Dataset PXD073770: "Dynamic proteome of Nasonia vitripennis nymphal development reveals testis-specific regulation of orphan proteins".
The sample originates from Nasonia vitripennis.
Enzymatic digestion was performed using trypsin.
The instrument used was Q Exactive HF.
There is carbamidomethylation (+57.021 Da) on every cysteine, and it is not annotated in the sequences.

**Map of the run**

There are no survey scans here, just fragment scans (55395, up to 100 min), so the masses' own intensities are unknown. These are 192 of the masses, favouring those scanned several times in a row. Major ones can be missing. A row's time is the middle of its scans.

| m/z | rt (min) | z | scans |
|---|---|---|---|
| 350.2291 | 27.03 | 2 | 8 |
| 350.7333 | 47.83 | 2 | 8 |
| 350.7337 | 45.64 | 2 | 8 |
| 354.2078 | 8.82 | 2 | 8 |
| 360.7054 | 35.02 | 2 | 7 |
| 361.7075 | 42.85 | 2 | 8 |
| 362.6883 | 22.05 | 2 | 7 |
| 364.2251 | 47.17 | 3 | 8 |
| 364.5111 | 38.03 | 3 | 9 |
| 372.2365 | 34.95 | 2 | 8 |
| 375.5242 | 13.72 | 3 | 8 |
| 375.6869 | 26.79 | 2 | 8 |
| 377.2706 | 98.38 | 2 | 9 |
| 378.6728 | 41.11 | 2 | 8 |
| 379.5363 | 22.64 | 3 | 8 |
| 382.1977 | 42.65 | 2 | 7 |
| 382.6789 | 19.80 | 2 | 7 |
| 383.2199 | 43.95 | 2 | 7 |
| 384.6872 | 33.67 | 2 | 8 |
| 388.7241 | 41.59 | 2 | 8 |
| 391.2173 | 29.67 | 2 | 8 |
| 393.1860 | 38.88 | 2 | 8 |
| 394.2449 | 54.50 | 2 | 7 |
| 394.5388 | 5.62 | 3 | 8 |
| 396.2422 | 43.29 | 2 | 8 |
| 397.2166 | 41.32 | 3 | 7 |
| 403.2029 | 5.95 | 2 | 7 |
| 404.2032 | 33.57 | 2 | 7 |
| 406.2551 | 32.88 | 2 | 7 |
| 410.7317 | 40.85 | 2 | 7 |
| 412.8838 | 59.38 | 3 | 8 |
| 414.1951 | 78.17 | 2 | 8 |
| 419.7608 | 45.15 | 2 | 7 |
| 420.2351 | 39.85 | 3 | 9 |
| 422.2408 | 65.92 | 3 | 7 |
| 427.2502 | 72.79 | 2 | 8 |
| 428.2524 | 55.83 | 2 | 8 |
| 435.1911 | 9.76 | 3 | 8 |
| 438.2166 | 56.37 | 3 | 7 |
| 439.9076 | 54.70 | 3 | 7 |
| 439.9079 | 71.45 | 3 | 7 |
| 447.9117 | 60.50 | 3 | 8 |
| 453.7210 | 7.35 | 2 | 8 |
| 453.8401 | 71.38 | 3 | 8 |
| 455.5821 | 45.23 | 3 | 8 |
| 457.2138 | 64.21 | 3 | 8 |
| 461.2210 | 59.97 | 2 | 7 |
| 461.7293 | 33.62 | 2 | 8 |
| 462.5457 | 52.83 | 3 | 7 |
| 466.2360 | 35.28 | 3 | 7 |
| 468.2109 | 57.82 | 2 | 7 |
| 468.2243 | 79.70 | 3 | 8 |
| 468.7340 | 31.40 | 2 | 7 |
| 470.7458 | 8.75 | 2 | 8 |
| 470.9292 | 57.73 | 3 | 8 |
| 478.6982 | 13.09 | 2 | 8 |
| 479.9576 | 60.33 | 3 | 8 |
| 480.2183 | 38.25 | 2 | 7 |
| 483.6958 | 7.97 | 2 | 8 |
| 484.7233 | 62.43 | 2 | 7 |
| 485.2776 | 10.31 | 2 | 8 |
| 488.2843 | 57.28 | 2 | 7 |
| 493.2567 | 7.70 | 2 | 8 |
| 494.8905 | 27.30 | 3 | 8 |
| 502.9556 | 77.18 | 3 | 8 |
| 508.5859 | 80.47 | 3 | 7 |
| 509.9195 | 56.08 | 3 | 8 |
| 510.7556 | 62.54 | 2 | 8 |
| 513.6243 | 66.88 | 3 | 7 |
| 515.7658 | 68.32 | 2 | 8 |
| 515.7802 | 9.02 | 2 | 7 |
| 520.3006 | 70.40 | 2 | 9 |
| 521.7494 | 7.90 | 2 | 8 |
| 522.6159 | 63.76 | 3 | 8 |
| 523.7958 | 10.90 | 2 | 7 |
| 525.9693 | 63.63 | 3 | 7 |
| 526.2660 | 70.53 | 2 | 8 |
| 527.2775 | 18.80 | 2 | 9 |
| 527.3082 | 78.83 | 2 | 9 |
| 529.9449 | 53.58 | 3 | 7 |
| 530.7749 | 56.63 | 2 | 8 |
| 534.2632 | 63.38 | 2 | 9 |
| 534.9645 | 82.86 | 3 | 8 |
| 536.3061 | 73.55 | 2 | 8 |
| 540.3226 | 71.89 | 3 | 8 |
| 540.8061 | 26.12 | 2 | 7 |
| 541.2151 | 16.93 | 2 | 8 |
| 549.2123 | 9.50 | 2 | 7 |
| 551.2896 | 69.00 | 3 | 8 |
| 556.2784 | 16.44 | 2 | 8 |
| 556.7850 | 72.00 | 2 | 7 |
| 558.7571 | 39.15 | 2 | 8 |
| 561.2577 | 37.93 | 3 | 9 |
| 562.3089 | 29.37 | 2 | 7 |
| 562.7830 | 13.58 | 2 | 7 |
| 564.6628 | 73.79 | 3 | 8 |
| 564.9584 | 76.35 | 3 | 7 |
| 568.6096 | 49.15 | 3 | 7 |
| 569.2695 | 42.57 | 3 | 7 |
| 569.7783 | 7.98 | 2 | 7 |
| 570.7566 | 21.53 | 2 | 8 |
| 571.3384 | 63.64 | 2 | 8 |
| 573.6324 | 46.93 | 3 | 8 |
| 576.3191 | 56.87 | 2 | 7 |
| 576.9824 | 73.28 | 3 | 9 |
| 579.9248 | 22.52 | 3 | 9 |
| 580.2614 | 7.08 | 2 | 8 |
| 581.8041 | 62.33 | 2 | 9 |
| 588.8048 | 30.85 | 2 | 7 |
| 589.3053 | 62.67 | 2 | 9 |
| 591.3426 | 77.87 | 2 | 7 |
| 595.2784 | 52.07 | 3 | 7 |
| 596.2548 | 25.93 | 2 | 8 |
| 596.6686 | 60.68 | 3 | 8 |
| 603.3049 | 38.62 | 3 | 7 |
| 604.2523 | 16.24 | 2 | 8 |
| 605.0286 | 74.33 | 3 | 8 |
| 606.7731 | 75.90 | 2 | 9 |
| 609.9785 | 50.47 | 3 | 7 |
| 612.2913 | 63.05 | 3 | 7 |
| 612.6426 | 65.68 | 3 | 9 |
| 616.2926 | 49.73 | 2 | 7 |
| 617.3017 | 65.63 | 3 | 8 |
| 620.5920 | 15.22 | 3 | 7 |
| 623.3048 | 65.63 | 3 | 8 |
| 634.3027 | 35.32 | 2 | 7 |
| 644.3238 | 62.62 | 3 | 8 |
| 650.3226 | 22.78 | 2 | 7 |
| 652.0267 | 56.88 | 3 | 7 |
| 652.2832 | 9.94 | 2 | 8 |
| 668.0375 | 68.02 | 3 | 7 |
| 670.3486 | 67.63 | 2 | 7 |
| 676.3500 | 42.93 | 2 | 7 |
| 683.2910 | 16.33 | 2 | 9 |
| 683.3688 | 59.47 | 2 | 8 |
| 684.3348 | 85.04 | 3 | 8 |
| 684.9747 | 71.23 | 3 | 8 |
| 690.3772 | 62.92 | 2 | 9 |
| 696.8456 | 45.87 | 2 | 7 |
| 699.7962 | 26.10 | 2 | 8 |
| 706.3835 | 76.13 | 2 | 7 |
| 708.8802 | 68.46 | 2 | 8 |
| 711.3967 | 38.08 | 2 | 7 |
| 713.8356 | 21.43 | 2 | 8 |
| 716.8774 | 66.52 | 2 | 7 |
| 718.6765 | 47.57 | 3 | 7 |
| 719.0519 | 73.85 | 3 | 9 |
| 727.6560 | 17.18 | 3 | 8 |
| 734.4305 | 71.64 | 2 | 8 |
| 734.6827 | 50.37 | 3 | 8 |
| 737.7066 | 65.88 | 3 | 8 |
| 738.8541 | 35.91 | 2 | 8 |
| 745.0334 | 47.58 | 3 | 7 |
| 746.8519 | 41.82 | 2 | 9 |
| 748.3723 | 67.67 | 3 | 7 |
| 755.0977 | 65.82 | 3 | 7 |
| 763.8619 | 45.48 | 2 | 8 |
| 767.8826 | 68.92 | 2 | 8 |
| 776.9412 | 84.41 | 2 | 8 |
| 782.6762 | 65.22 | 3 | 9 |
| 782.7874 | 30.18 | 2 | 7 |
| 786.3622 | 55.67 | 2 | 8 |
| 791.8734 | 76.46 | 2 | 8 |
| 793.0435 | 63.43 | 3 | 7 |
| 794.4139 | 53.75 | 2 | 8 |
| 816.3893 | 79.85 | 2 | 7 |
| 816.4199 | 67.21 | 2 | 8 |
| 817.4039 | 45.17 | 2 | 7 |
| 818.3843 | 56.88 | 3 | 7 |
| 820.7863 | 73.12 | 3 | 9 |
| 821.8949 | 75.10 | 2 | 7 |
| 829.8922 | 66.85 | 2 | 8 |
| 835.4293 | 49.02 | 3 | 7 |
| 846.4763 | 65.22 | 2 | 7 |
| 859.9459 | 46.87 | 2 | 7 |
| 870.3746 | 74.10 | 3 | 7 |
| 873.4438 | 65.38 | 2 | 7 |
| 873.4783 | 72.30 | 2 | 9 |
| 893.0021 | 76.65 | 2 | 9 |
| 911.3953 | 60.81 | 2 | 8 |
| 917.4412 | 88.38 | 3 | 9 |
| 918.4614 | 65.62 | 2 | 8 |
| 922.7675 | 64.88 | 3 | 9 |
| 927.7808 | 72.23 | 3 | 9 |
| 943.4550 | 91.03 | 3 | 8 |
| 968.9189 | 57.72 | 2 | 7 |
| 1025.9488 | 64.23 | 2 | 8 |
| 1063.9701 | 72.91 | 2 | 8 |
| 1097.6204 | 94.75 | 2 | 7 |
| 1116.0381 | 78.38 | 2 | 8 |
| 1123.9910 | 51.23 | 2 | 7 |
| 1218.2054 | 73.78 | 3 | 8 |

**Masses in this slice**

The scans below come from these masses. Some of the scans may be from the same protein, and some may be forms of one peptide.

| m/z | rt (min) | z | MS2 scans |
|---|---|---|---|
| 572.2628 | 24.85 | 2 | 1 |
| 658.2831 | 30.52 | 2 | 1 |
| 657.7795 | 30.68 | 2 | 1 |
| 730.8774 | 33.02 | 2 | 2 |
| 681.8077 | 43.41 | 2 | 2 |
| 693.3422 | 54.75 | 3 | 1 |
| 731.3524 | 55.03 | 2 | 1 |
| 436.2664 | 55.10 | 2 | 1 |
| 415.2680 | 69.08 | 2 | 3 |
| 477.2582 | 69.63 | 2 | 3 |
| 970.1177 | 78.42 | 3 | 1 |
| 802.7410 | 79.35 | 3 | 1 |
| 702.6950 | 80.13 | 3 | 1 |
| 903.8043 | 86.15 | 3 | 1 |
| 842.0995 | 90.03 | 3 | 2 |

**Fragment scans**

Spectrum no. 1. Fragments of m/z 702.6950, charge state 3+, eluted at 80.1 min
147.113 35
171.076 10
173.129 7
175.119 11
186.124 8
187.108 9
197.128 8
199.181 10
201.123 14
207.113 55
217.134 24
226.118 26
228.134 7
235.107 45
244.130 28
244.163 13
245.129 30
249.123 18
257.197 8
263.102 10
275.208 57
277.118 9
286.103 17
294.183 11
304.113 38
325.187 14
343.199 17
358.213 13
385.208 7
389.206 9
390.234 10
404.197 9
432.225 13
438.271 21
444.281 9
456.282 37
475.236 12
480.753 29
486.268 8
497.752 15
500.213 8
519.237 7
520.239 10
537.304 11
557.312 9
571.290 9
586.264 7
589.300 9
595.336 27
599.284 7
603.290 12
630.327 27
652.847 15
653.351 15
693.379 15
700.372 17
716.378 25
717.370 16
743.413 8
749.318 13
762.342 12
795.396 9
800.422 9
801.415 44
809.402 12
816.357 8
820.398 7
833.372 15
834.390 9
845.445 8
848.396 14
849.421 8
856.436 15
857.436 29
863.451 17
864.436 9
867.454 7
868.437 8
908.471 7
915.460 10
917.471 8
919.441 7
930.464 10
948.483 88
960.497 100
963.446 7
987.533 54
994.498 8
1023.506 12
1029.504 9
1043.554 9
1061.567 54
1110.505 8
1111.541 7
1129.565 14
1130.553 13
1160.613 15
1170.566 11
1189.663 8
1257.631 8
Peaks accounted for:
- y8, 960.497
- a2, 207.113
- b2, 235.107
- y1, 147.113
- y8^2+, 480.753
- y6, 716.378
- y7, 863.451
- b8, 833.372
- y10, 1160.613
- b11-NH3, 1129.565
- y2, 244.163
- y7^2+, 432.225
- internal-PFI, 358.213
- y5, 603.290
- b7, 762.342
- y4, 475.236
- b5, 520.239
- b10-H2O, 1029.504
- y3, 404.197
- internal-PFIQA, 557.312
- b8-NH3, 816.357
- internal-PFIQ, 486.268
- y5-NH3, 586.264
Ranking:
- AYVDAQNAITVPFIQACPK (prob. 0.99)
From: Prolyl endopeptidase (A0A7M7LLY6)

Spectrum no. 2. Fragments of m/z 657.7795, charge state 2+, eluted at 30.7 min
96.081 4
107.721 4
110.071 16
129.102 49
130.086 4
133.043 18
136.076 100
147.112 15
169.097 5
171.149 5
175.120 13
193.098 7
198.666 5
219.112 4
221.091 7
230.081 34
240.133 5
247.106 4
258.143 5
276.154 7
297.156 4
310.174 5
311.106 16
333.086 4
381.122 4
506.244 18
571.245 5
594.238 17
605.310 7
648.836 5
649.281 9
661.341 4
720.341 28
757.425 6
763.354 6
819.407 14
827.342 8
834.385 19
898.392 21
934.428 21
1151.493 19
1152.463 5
Peaks accounted for:
- imm. Y, 136.076
- y1-H2O, 129.102
- y6, 720.341
- y8, 934.428
- y10, 1151.493
- imm. C(cam), 133.043
- y4, 506.244
- y1, 147.112
- y7, 819.407
- b2, 221.091
- y5, 605.310
- y2, 276.154
- a2, 193.098
- y2-H2O, 258.143
- internal-GCD, 333.086
- b3, 381.122
- y1-NH3, 130.086
Ranking:
- YGCDVDVTEEK (prob. 0.99)
From: Partial AB-hydrolase lipase domain-containing protein (100122908, A0A7M7T8Z1)

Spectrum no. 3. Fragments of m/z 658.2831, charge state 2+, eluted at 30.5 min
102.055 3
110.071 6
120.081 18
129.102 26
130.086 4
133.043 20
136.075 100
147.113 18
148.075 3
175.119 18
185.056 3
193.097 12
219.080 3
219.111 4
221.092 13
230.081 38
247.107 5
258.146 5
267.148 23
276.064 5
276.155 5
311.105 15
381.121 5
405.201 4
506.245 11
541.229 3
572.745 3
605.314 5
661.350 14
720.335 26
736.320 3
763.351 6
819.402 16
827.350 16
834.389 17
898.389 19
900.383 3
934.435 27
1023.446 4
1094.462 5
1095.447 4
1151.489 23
Peaks accounted for:
- imm. Y, 136.075
- y8, 934.435
- y6, 720.335
- y1-H2O, 129.102
- y10, 1151.489
- imm. C(cam), 133.043
- y1, 147.113
- y7, 819.402
- b2, 221.092
- a2, 193.097
- y4, 506.245
- y2, 276.155
- b3, 381.121
- y2-H2O, 258.146
- y5, 605.314
- y9, 1094.462
- internal-CD, 276.064
- y3, 405.201
- y1-NH3, 130.086
- imm. E, 102.055
Ranking:
- YGCDVDVTEEK isolated at M+1 (prob. 0.99)
From: Partial AB-hydrolase lipase domain-containing protein (100122908, A0A7M7T8Z1)

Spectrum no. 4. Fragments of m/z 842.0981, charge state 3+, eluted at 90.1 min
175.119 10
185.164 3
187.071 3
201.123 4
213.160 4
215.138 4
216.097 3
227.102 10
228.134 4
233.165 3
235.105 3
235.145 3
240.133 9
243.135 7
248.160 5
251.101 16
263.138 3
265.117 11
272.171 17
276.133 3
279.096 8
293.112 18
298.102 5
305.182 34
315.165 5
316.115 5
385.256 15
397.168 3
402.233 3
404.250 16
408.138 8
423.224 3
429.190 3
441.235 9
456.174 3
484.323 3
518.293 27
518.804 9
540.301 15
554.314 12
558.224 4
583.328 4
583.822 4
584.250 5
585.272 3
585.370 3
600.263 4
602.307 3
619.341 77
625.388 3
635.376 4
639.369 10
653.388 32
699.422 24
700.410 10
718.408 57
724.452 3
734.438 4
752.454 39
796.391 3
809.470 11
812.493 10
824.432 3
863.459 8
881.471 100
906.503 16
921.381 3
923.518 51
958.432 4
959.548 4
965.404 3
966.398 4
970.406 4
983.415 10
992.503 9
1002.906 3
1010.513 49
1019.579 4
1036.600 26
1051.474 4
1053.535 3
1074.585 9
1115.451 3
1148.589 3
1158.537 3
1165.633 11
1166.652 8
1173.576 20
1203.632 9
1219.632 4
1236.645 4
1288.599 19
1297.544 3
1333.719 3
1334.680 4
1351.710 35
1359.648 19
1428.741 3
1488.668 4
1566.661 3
Peaks accounted for:
- y8, 881.471
- y6, 619.341
- y7, 718.408
- b9, 923.518
- y9, 1010.513
- b7, 752.454
- b13, 1351.710
- y3, 305.182
- b6, 653.388
- y5, 518.293
- b10, 1036.600
- y10, 1173.576
- y12, 1359.648
- y11, 1288.599
- internal-YE, 293.112
- y4, 404.250
- internal-DY-CO, 251.101
- internal-PLTEV, 540.301
- b5, 554.314
- internal-YE-CO, 265.117
- b8, 809.470
- internal-PLTEVV, 639.369
- y9-H2O, 992.503
- y8^2+, 441.235
- internal-DY, 279.096
- internal-DYE, 408.138
- y8-H2O, 863.459
- internal-LE, 243.135
- y2, 248.160
- internal-EAD-H2O, 298.102
- internal-EAD, 316.115
- internal-VTN, 315.165
- internal-LT, 215.138
- b7-H2O, 734.438
- b6-H2O, 635.376
- internal-VT, 201.123
- internal-NL, 228.134
- b10-NH3, 1019.579
- b13-NH3, 1334.680
- a6, 625.388
- y6-NH3, 602.307
- internal-YEY, 456.174
- internal-YV, 263.138
- internal-YV-CO, 235.145
- internal-AD, 187.071
- internal-TN, 216.097
Ranking:
- LPLTEVVGNLEADYEYVTNVGTK (prob. 0.99)
From: Prolyl endopeptidase (A0A7M7LLY6)

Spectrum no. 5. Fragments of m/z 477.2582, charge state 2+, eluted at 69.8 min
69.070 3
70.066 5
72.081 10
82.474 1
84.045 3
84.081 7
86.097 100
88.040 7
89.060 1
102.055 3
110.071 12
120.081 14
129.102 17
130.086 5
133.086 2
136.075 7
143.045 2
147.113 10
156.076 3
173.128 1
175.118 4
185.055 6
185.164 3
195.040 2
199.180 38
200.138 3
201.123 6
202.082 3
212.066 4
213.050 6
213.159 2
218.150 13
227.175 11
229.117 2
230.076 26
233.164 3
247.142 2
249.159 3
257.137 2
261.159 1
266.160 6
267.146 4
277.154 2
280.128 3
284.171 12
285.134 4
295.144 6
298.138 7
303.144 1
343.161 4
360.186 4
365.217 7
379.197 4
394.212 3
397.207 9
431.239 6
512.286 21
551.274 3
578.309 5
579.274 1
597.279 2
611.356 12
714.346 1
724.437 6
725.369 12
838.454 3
Peaks accounted for:
- imm. L/I, 86.097
- b2, 230.076
- y4, 512.286
- y1-H2O, 129.102
- imm. F, 120.081
- y2, 218.150
- y5, 611.356
- y1, 147.113
- imm. V, 72.081
- y3, 365.217
- imm. K-NH3, 84.081
- a1, 88.040
- y2-NH3, 201.123
- b2-NH3, 213.050
- y6, 724.437
- internal-FF, 295.144
- y1-NH3, 130.086
- internal-FF-CO, 267.146
- b3, 343.161
- b2-H2O, 212.066
- internal-LV-CO, 185.164
- a2, 202.082
- internal-VFF, 394.212
- y2-H2O, 200.138
- internal-VF, 247.142
- internal-LV, 213.159
Ranking:
- DNLVFFAK (prob. 0.99)
From: Prolyl endopeptidase (A0A7M7LLY6)

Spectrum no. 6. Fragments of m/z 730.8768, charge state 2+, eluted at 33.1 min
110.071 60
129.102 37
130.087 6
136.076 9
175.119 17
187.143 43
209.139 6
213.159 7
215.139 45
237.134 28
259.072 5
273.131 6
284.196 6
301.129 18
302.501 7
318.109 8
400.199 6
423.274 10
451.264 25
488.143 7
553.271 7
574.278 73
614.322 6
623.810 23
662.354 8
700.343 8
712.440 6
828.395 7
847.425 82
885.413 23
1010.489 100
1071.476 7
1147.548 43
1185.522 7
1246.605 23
Peaks accounted for:
- y9, 1010.489
- y8, 847.425
- y10^2+, 574.278
- imm. H, 110.071
- b2, 215.139
- a2, 187.143
- y10, 1147.548
- internal-VH, 237.134
- b4, 451.264
- y11, 1246.605
- y11^2+, 623.810
- internal-HY, 301.129
- y1, 175.119
- a4, 423.274
- imm. Y, 136.076
- y6, 662.354
- internal-IV, 213.159
- internal-VH-CO, 209.139
- b5, 614.322
- internal-VHY, 400.199
Ranking:
- TIVHYGQEITSGR (prob. 0.99)
From: Partial AB-hydrolase lipase domain-containing protein (100122908, A0A7M7T8Z1)
Another precursor seems to contribute: EM[Oxidation]NDAGQFYTNR, charge 2, m/z 731.31; its peaks: y4 553.271, y5 700.343, y6 828.395, y10 1185.522

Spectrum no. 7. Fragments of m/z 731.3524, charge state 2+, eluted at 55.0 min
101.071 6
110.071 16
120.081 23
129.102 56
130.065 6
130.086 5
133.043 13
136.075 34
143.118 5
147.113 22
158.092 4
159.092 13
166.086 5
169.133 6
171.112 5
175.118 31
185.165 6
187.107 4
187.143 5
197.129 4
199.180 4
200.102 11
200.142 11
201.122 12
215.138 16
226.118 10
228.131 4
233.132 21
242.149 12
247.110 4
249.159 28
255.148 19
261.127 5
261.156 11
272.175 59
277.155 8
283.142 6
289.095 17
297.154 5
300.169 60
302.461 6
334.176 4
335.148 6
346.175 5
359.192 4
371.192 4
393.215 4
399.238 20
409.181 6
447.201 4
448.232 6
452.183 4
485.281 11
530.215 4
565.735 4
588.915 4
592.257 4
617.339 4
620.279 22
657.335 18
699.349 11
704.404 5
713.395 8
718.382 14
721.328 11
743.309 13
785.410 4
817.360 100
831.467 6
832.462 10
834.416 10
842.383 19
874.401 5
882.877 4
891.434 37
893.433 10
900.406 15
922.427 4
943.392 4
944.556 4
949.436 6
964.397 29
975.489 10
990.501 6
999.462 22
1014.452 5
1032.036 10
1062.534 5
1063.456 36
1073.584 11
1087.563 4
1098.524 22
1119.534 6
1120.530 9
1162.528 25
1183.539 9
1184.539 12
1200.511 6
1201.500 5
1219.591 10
Peaks accounted for:
- y6, 817.360
- b2, 300.169
- a2, 272.175
- y8, 1063.456
- y1, 175.118
- y7, 964.397
- y9, 1162.528
- y8-CH4SO, 999.462
- b3, 399.238
- imm. W, 159.092
- imm. C(cam), 133.043
- prec-CH4SO^2+, 699.349
- imm. Q, 101.071
- y6^2+, 409.181
- y2, 335.148
- internal-VVM[Oxidation], 346.175
- y1-NH3, 158.092
Ranking:
- WLVVM[Oxidation]PQQECR (prob. 0.99)
From: Prolyl endopeptidase (A0A7M7LLY6)
Another precursor seems to contribute: NHAEYQVCGAAVGLTGDICR, charge 3, m/z 731.01; its peaks: y3 448.232, y5 620.279, y6 721.328, b6 743.309, y7 834.416, y8 891.434, y9 990.501, b11 1201.500

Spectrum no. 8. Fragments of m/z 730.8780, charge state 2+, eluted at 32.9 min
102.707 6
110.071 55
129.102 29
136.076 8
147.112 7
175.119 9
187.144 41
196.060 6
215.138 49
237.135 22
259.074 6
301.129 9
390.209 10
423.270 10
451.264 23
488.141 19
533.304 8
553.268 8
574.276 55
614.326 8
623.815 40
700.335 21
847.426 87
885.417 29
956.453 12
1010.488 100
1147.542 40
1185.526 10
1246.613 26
The same precursor as scan 6 and at about the same time. The peaks in common include scan 6's b5, y1, y8, y9, y10, y10^2+, y11 and y11^2+.
Peaks accounted for:
- y9, 1010.488
- y8, 847.426
- imm. H, 110.071
- y10^2+, 574.276
- b2, 215.138
- a2, 187.144
- y11^2+, 623.815
- y10, 1147.542
- y11, 1246.613
- b4, 451.264
- internal-VH, 237.135
- a4, 423.270
- internal-HY, 301.129
- y1, 175.119
- imm. Y, 136.076
- y5, 533.304
- b5, 614.326
Ranking:
- TIVHYGQEITSGR (prob. 0.99)
From: Partial AB-hydrolase lipase domain-containing protein (100122908, A0A7M7T8Z1)
Another precursor seems to contribute: EM[Oxidation]NDAGQFYTNR, charge 2, m/z 731.31; its peaks: y3 390.209, y4 553.268, y5 700.335, y7 885.417, y8 956.453, y10 1185.526

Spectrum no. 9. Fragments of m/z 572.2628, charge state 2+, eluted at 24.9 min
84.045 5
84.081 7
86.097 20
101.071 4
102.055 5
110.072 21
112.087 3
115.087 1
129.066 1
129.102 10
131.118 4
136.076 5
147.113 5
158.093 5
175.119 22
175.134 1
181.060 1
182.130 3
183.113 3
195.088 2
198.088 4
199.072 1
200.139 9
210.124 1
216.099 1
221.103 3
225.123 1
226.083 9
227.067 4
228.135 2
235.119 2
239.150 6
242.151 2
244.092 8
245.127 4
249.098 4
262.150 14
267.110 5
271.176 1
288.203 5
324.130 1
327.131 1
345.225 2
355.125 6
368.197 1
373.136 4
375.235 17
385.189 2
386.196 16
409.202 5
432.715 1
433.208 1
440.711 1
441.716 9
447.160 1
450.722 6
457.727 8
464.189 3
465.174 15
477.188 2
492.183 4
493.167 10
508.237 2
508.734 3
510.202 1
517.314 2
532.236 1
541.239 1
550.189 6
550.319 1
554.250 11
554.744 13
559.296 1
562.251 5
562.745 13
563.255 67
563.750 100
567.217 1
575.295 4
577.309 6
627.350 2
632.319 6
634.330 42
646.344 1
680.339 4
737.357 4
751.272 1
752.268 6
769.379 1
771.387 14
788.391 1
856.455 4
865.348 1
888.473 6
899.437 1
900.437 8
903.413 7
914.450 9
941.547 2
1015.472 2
Peaks accounted for: -
Ranking: no reliable match

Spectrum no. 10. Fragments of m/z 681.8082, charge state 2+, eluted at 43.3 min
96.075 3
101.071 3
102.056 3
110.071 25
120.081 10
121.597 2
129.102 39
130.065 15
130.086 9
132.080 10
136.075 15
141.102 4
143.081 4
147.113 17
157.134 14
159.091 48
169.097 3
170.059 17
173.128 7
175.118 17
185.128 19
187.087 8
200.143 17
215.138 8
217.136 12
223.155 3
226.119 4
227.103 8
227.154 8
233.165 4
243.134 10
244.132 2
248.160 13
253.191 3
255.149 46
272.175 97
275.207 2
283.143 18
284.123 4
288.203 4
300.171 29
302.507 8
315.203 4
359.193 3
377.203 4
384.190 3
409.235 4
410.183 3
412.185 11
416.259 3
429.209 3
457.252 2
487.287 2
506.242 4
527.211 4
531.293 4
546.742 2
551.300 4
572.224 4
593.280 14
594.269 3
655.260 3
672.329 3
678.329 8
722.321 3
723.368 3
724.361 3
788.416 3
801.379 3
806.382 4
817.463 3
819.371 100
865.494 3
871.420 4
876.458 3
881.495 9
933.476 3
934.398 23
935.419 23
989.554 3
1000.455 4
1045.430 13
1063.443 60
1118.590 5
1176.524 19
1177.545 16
Peaks accounted for:
- y7, 819.371
- a2, 272.175
- y9, 1063.443
- imm. W, 159.091
- y1-H2O, 129.102
- b2, 300.171
- y8, 934.398
- y10, 1176.524
- y1, 147.113
- y5, 593.280
- y9-H2O, 1045.430
- y2, 248.160
- internal-LE, 243.134
- y1-NH3, 130.086
- internal-LE-CO, 215.138
- internal-PE, 227.103
- y3, 377.203
- y4, 506.242
- b3, 429.209
- y6, 722.321
- imm. E, 102.056
- y3-H2O, 359.193
Ranking:
- WLEDPESEETK (prob. 0.99)
From: Prolyl endopeptidase (A0A7M7LLY6)
Another precursor seems to contribute: LALEEQM[Oxidation]DQLR, charge 2, m/z 681.34; its peaks: y1 175.118, b2 185.128, y2 288.203, y3 416.259, y6 806.382, y7 935.419, y9 1177.545

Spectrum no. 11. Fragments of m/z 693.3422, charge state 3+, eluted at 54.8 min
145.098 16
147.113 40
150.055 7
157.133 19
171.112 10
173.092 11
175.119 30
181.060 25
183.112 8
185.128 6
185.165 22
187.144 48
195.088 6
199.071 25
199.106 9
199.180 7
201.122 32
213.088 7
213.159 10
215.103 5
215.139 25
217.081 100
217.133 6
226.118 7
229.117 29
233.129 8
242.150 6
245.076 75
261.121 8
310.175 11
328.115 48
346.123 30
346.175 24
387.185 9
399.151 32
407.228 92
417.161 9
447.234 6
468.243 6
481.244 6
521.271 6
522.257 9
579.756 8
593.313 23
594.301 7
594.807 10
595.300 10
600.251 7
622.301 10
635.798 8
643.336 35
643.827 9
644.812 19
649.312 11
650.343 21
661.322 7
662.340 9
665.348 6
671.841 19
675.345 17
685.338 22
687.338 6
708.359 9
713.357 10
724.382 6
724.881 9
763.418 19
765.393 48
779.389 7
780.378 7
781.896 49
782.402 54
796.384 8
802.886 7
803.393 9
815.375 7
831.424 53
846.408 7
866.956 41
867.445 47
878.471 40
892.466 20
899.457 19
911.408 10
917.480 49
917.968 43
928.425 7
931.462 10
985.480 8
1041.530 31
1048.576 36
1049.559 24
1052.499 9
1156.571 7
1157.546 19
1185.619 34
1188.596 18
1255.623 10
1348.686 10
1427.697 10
Peaks accounted for:
- a2, 217.081
- y3, 407.228
- b2, 245.076
- y13^2+ isotope, 782.402
- y14^2+, 831.424
- y16^2+, 917.480
- y13^2+, 781.896
- b3-H2O, 328.115
- y15^2+, 866.956
- y1, 147.113
- y9, 1048.576
- y10, 1185.619
- b4-H2O, 399.151
- internal-VE-CO, 201.122
- b3, 346.123
- internal-VE, 229.117
- y10^2+, 593.313
- y5, 650.343
- y7, 892.466
- internal-TA-CO, 145.098
- y2, 310.175
- internal-TA, 173.092
- y11, 1348.686
- internal-AV, 171.112
- y12^2+ isotope, 724.881
- internal-TAVD, 387.185
- b4, 417.161
- y4, 522.257
- internal-PY, 261.121
- internal-PY-CO, 233.129
- internal-DP, 213.088
- prec-H2O^3+, 687.338
- y12^2+, 724.382
- internal-HG, 195.088
- internal-VD, 215.103
Ranking:
- DETAVDVYHGVEIKDPYK (prob. 0.99)
From: Prolyl endopeptidase (A0A7M7LLY6)
Another precursor seems to contribute: TPFYLGKFEER, charge 2, m/z 693.86; its peaks: y1 175.119, b2 199.106, b3 346.175, y6 765.393, y7 878.471, y8 1041.530, y9 1188.596

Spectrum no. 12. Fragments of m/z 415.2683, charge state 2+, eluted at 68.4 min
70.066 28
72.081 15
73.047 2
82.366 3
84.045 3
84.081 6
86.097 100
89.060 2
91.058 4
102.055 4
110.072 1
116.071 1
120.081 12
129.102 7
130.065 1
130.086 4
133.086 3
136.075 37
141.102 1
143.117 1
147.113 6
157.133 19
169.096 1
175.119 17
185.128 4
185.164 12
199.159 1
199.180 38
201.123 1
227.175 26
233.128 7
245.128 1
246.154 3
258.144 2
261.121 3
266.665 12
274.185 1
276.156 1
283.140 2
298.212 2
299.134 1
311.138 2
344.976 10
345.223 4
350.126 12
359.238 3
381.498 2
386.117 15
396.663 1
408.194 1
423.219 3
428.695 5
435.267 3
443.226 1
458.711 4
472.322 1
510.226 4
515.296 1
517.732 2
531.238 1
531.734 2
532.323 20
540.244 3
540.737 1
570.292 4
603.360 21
Peaks accounted for:
- imm. L/I, 86.097
- a2, 199.180
- imm. P, 70.066
- b2, 227.175
- y5, 603.360
- y4, 532.323
- internal-LA-CO, 157.133
- y1, 175.119
- imm. F, 120.081
- y4^2+, 266.665
- internal-LA, 185.128
- y3, 435.267
- b3, 298.212
- internal-AP-CO, 141.102
- internal-AP, 169.096
- internal-PF, 245.128
- y4-NH3, 515.296
Ranking:
- LLAPFLR (prob. 0.90)
From: Partial AB-hydrolase lipase domain-containing protein (100122908, A0A7M7T8Z1)

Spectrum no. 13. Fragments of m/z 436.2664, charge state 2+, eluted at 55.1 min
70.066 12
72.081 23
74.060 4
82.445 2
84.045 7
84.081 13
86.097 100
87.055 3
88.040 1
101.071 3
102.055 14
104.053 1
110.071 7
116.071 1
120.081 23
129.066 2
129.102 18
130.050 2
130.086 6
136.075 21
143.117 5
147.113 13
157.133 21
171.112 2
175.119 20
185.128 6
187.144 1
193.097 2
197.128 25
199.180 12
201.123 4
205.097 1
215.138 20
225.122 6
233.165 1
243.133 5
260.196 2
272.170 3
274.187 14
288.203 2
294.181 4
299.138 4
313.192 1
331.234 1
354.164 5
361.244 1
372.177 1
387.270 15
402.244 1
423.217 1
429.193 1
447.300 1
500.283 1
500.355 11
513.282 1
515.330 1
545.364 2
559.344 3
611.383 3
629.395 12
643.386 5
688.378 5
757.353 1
Peaks accounted for:
- imm. L/I, 86.097
- imm. V, 72.081
- y1, 175.119
- a2, 215.138
- y3, 387.270
- y2, 274.187
- a1, 102.055
- y5, 629.395
- y4, 500.355
- imm. E-H2O, 84.045
- b2-H2O, 225.122
- b3-H2O, 354.164
- b2, 243.133
- y5-H2O, 611.383
- b3, 372.177
Ranking:
- EIELIVR (prob. 0.99)
From: Partial AB-hydrolase lipase domain-containing protein (100122908, A0A7M7T8Z1)

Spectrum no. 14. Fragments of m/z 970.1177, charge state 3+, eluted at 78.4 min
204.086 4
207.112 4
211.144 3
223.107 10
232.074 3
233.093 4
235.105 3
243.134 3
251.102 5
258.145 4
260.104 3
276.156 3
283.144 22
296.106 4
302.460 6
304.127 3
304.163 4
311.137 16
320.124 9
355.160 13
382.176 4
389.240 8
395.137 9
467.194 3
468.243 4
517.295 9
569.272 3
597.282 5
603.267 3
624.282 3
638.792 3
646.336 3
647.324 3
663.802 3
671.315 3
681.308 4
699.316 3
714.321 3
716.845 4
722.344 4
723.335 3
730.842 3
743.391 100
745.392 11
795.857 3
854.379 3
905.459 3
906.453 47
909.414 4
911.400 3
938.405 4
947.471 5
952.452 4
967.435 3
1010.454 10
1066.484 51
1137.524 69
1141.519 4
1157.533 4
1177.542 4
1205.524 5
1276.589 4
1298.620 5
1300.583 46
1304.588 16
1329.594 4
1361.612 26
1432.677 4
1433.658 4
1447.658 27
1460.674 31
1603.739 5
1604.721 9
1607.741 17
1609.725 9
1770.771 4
Peaks accounted for:
- y6, 743.391
- y9, 1137.524
- y8, 1066.484
- y7, 906.453
- y10, 1300.583
- b13, 1460.674
- y11, 1447.658
- b12, 1361.612
- internal-FY-CO, 283.144
- b14, 1607.741
- internal-FY, 311.137
- b11, 1304.588
- internal-PEQ, 355.160
- a2, 223.107
- y4, 517.295
- b3-H2O, 320.124
- internal-YAC, 395.137
- y3, 389.240
- b2, 251.102
- internal-PEQLE, 597.282
- y13, 1603.739
- b10, 1205.524
- y2-H2O, 258.145
- internal-PEQL, 468.243
- a13, 1432.677
- internal-YA-CO, 207.112
- y21-H2O^2+, 1276.589
- internal-GVF, 304.163
- b12^2+, 681.308
- b2-H2O, 233.093
- internal-FYA, 382.176
- internal-LE, 243.134
- b14-NH3^2+, 795.857
- internal-AC, 232.074
- b10^2+, 603.267
- b13^2+, 730.842
- y2, 276.156
- internal-YA, 235.105
- y9^2+, 569.272
- y5, 646.336
Ranking:
- YSSITWTHDNVGVFYACYPEQLEK isolated at M+1 (prob. 0.99)
From: Prolyl endopeptidase (A0A7M7LLY6)

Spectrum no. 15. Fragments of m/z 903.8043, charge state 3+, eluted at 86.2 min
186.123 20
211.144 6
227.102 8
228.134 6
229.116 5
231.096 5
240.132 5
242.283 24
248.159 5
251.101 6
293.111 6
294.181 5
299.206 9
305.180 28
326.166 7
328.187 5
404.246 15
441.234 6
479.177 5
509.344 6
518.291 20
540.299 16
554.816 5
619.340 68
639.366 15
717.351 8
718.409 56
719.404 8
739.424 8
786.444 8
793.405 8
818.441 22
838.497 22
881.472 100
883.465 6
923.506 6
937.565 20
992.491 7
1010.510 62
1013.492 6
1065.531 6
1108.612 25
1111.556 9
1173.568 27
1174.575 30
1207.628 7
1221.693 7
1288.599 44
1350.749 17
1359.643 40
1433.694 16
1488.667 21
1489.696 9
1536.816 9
Relative to scan 4, this peptide measures about 185.12 Da heavier. The peaks in common include that scan's y6, y7, y8, y8^2+, y9, y10, y11 and y12. Shifted by that mass: that scan's b5 to 739.424 (b7 here), b6 to 838.497 (b8 here), b7 to 937.565 (b9 here), b9 to 1108.612 (b11 here), b10 to 1221.693 (b12 here).
Peaks accounted for:
- y8, 881.472
- y6, 619.340
- y9, 1010.510
- y7, 718.409
- y11, 1288.599
- y12, 1359.643
- y10 isotope, 1174.575
- y3, 305.180
- y10, 1173.568
- b11, 1108.612
- b8, 838.497
- y13, 1488.667
- b2, 186.123
- y5, 518.291
- b9, 937.565
- b13, 1350.749
- internal-PLTEV, 540.299
- y4, 404.246
- internal-PLTEVV, 639.366
- b15, 1536.816
- b3, 299.206
- b7, 739.424
- b12, 1221.693
- y9-H2O, 992.491
- y8^2+, 441.234
- b5, 509.344
- internal-YE, 293.111
- internal-NL, 228.134
- internal-LP, 211.144
- y2, 248.159
- b11^2+, 554.816
- internal-EV, 229.116
- internal-EADY, 479.177
- internal-TE, 231.096
- internal-EVV, 328.187
Ranking:
- GKLPLTEVVGNLEADYEYVTNVGTK (prob. 0.99)
From: Prolyl endopeptidase (A0A7M7LLY6)

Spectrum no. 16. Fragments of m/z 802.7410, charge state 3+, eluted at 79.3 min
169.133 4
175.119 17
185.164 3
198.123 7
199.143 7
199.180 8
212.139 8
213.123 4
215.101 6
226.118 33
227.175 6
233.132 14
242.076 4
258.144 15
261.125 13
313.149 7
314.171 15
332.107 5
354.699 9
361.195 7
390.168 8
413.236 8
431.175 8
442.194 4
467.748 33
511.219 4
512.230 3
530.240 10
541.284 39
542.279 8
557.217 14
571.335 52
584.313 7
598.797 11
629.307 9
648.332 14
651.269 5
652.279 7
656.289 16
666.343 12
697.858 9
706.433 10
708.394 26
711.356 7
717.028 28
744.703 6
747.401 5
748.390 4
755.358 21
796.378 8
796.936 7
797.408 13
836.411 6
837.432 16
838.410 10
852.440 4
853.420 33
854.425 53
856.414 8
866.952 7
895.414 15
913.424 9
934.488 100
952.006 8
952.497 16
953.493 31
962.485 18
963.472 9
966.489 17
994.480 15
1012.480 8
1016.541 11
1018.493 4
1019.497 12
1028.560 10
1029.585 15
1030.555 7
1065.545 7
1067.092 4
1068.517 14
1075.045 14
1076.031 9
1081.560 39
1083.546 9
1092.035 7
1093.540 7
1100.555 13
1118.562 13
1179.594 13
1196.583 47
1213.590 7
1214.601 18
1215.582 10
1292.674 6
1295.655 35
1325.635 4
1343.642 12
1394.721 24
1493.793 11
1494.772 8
Peaks accounted for:
- y7, 934.488
- y4, 571.335
- y9, 1196.583
- y8, 1081.560
- y8^2+, 541.284
- y10, 1295.655
- internal-PQ, 226.118
- y7^2+, 467.748
- y18^3+, 717.028
- y5, 708.394
- y11, 1394.721
- y16^2+, 962.485
- y1, 175.119
- internal-PQSEDV, 656.289
- y6, 837.432
- b9-H2O, 895.414
- b3, 258.144
- b10-H2O, 994.480
- internal-DVV, 314.171
- y10^2+, 648.332
- y18^2+, 1075.045
- internal-PQSED, 557.217
- y12, 1493.793
- y9^2+, 598.797
- b9, 913.424
- y11^2+, 697.858
- y5^2+, 354.699
- internal-SEDV, 431.175
- internal-VV, 199.143
- y13^2+, 796.936
- b11-H2O, 1093.540
- y2, 361.195
- internal-PQ-CO, 198.123
- internal-PQS, 313.149
- internal-DV, 215.101
- internal-SED, 332.107
- y12^2+, 747.401
- internal-PQSE, 442.194
Ranking:
- VGTPQSEDVVVVDFPEHPLWR (prob. 0.99)
From: Prolyl endopeptidase (A0A7M7LLY6)

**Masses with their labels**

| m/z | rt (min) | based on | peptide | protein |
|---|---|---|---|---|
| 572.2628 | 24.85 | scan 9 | unlabelled | - |
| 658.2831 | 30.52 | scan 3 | YGCDVDVTEEK isolated at M+1 | Partial AB-hydrolase lipase domain-containing protein (A0A7M7T8Z1) |
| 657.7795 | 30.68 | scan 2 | YGCDVDVTEEK | Partial AB-hydrolase lipase domain-containing protein (A0A7M7T8Z1) |
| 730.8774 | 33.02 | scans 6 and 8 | TIVHYGQEITSGR | Partial AB-hydrolase lipase domain-containing protein (A0A7M7T8Z1) |
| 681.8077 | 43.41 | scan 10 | WLEDPESEETK | Prolyl endopeptidase (A0A7M7LLY6) |
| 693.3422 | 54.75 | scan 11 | DETAVDVYHGVEIKDPYK | Prolyl endopeptidase (A0A7M7LLY6) |
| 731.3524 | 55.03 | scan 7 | WLVVM[Oxidation]PQQECR | Prolyl endopeptidase (A0A7M7LLY6) |
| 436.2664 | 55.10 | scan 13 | EIELIVR | Partial AB-hydrolase lipase domain-containing protein (A0A7M7T8Z1) |
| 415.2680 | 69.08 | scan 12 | LLAPFLR | Partial AB-hydrolase lipase domain-containing protein (A0A7M7T8Z1) |
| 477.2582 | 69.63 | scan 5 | DNLVFFAK | Prolyl endopeptidase (A0A7M7LLY6) |
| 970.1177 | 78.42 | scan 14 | YSSITWTHDNVGVFYACYPEQLEK isolated at M+1 | Prolyl endopeptidase (A0A7M7LLY6) |
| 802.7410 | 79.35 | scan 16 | VGTPQSEDVVVVDFPEHPLWR | Prolyl endopeptidase (A0A7M7LLY6) |
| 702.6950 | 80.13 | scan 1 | AYVDAQNAITVPFIQACPK | Prolyl endopeptidase (A0A7M7LLY6) |
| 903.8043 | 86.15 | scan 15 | GKLPLTEVVGNLEADYEYVTNVGTK | Prolyl endopeptidase (A0A7M7LLY6) |
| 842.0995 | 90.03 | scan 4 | LPLTEVVGNLEADYEYVTNVGTK | Prolyl endopeptidase (A0A7M7LLY6) |

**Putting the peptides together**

- Scans 1, 4, 5, 7, 10, 11, 14, 15 and 16: 9 peptides of Prolyl endopeptidase (A0A7M7LLY6). These scans cover residues 89-136, 250-273, 292-312, 323-341 and 350-374 of its 783 residues.
- Scans 2, 3, 6, 8, 12 and 13: 4 peptides of Partial AB-hydrolase lipase domain-containing protein (100122908, A0A7M7T8Z1). These scans cover residues 323-336, 356-366 and 403-415 of its 517 residues.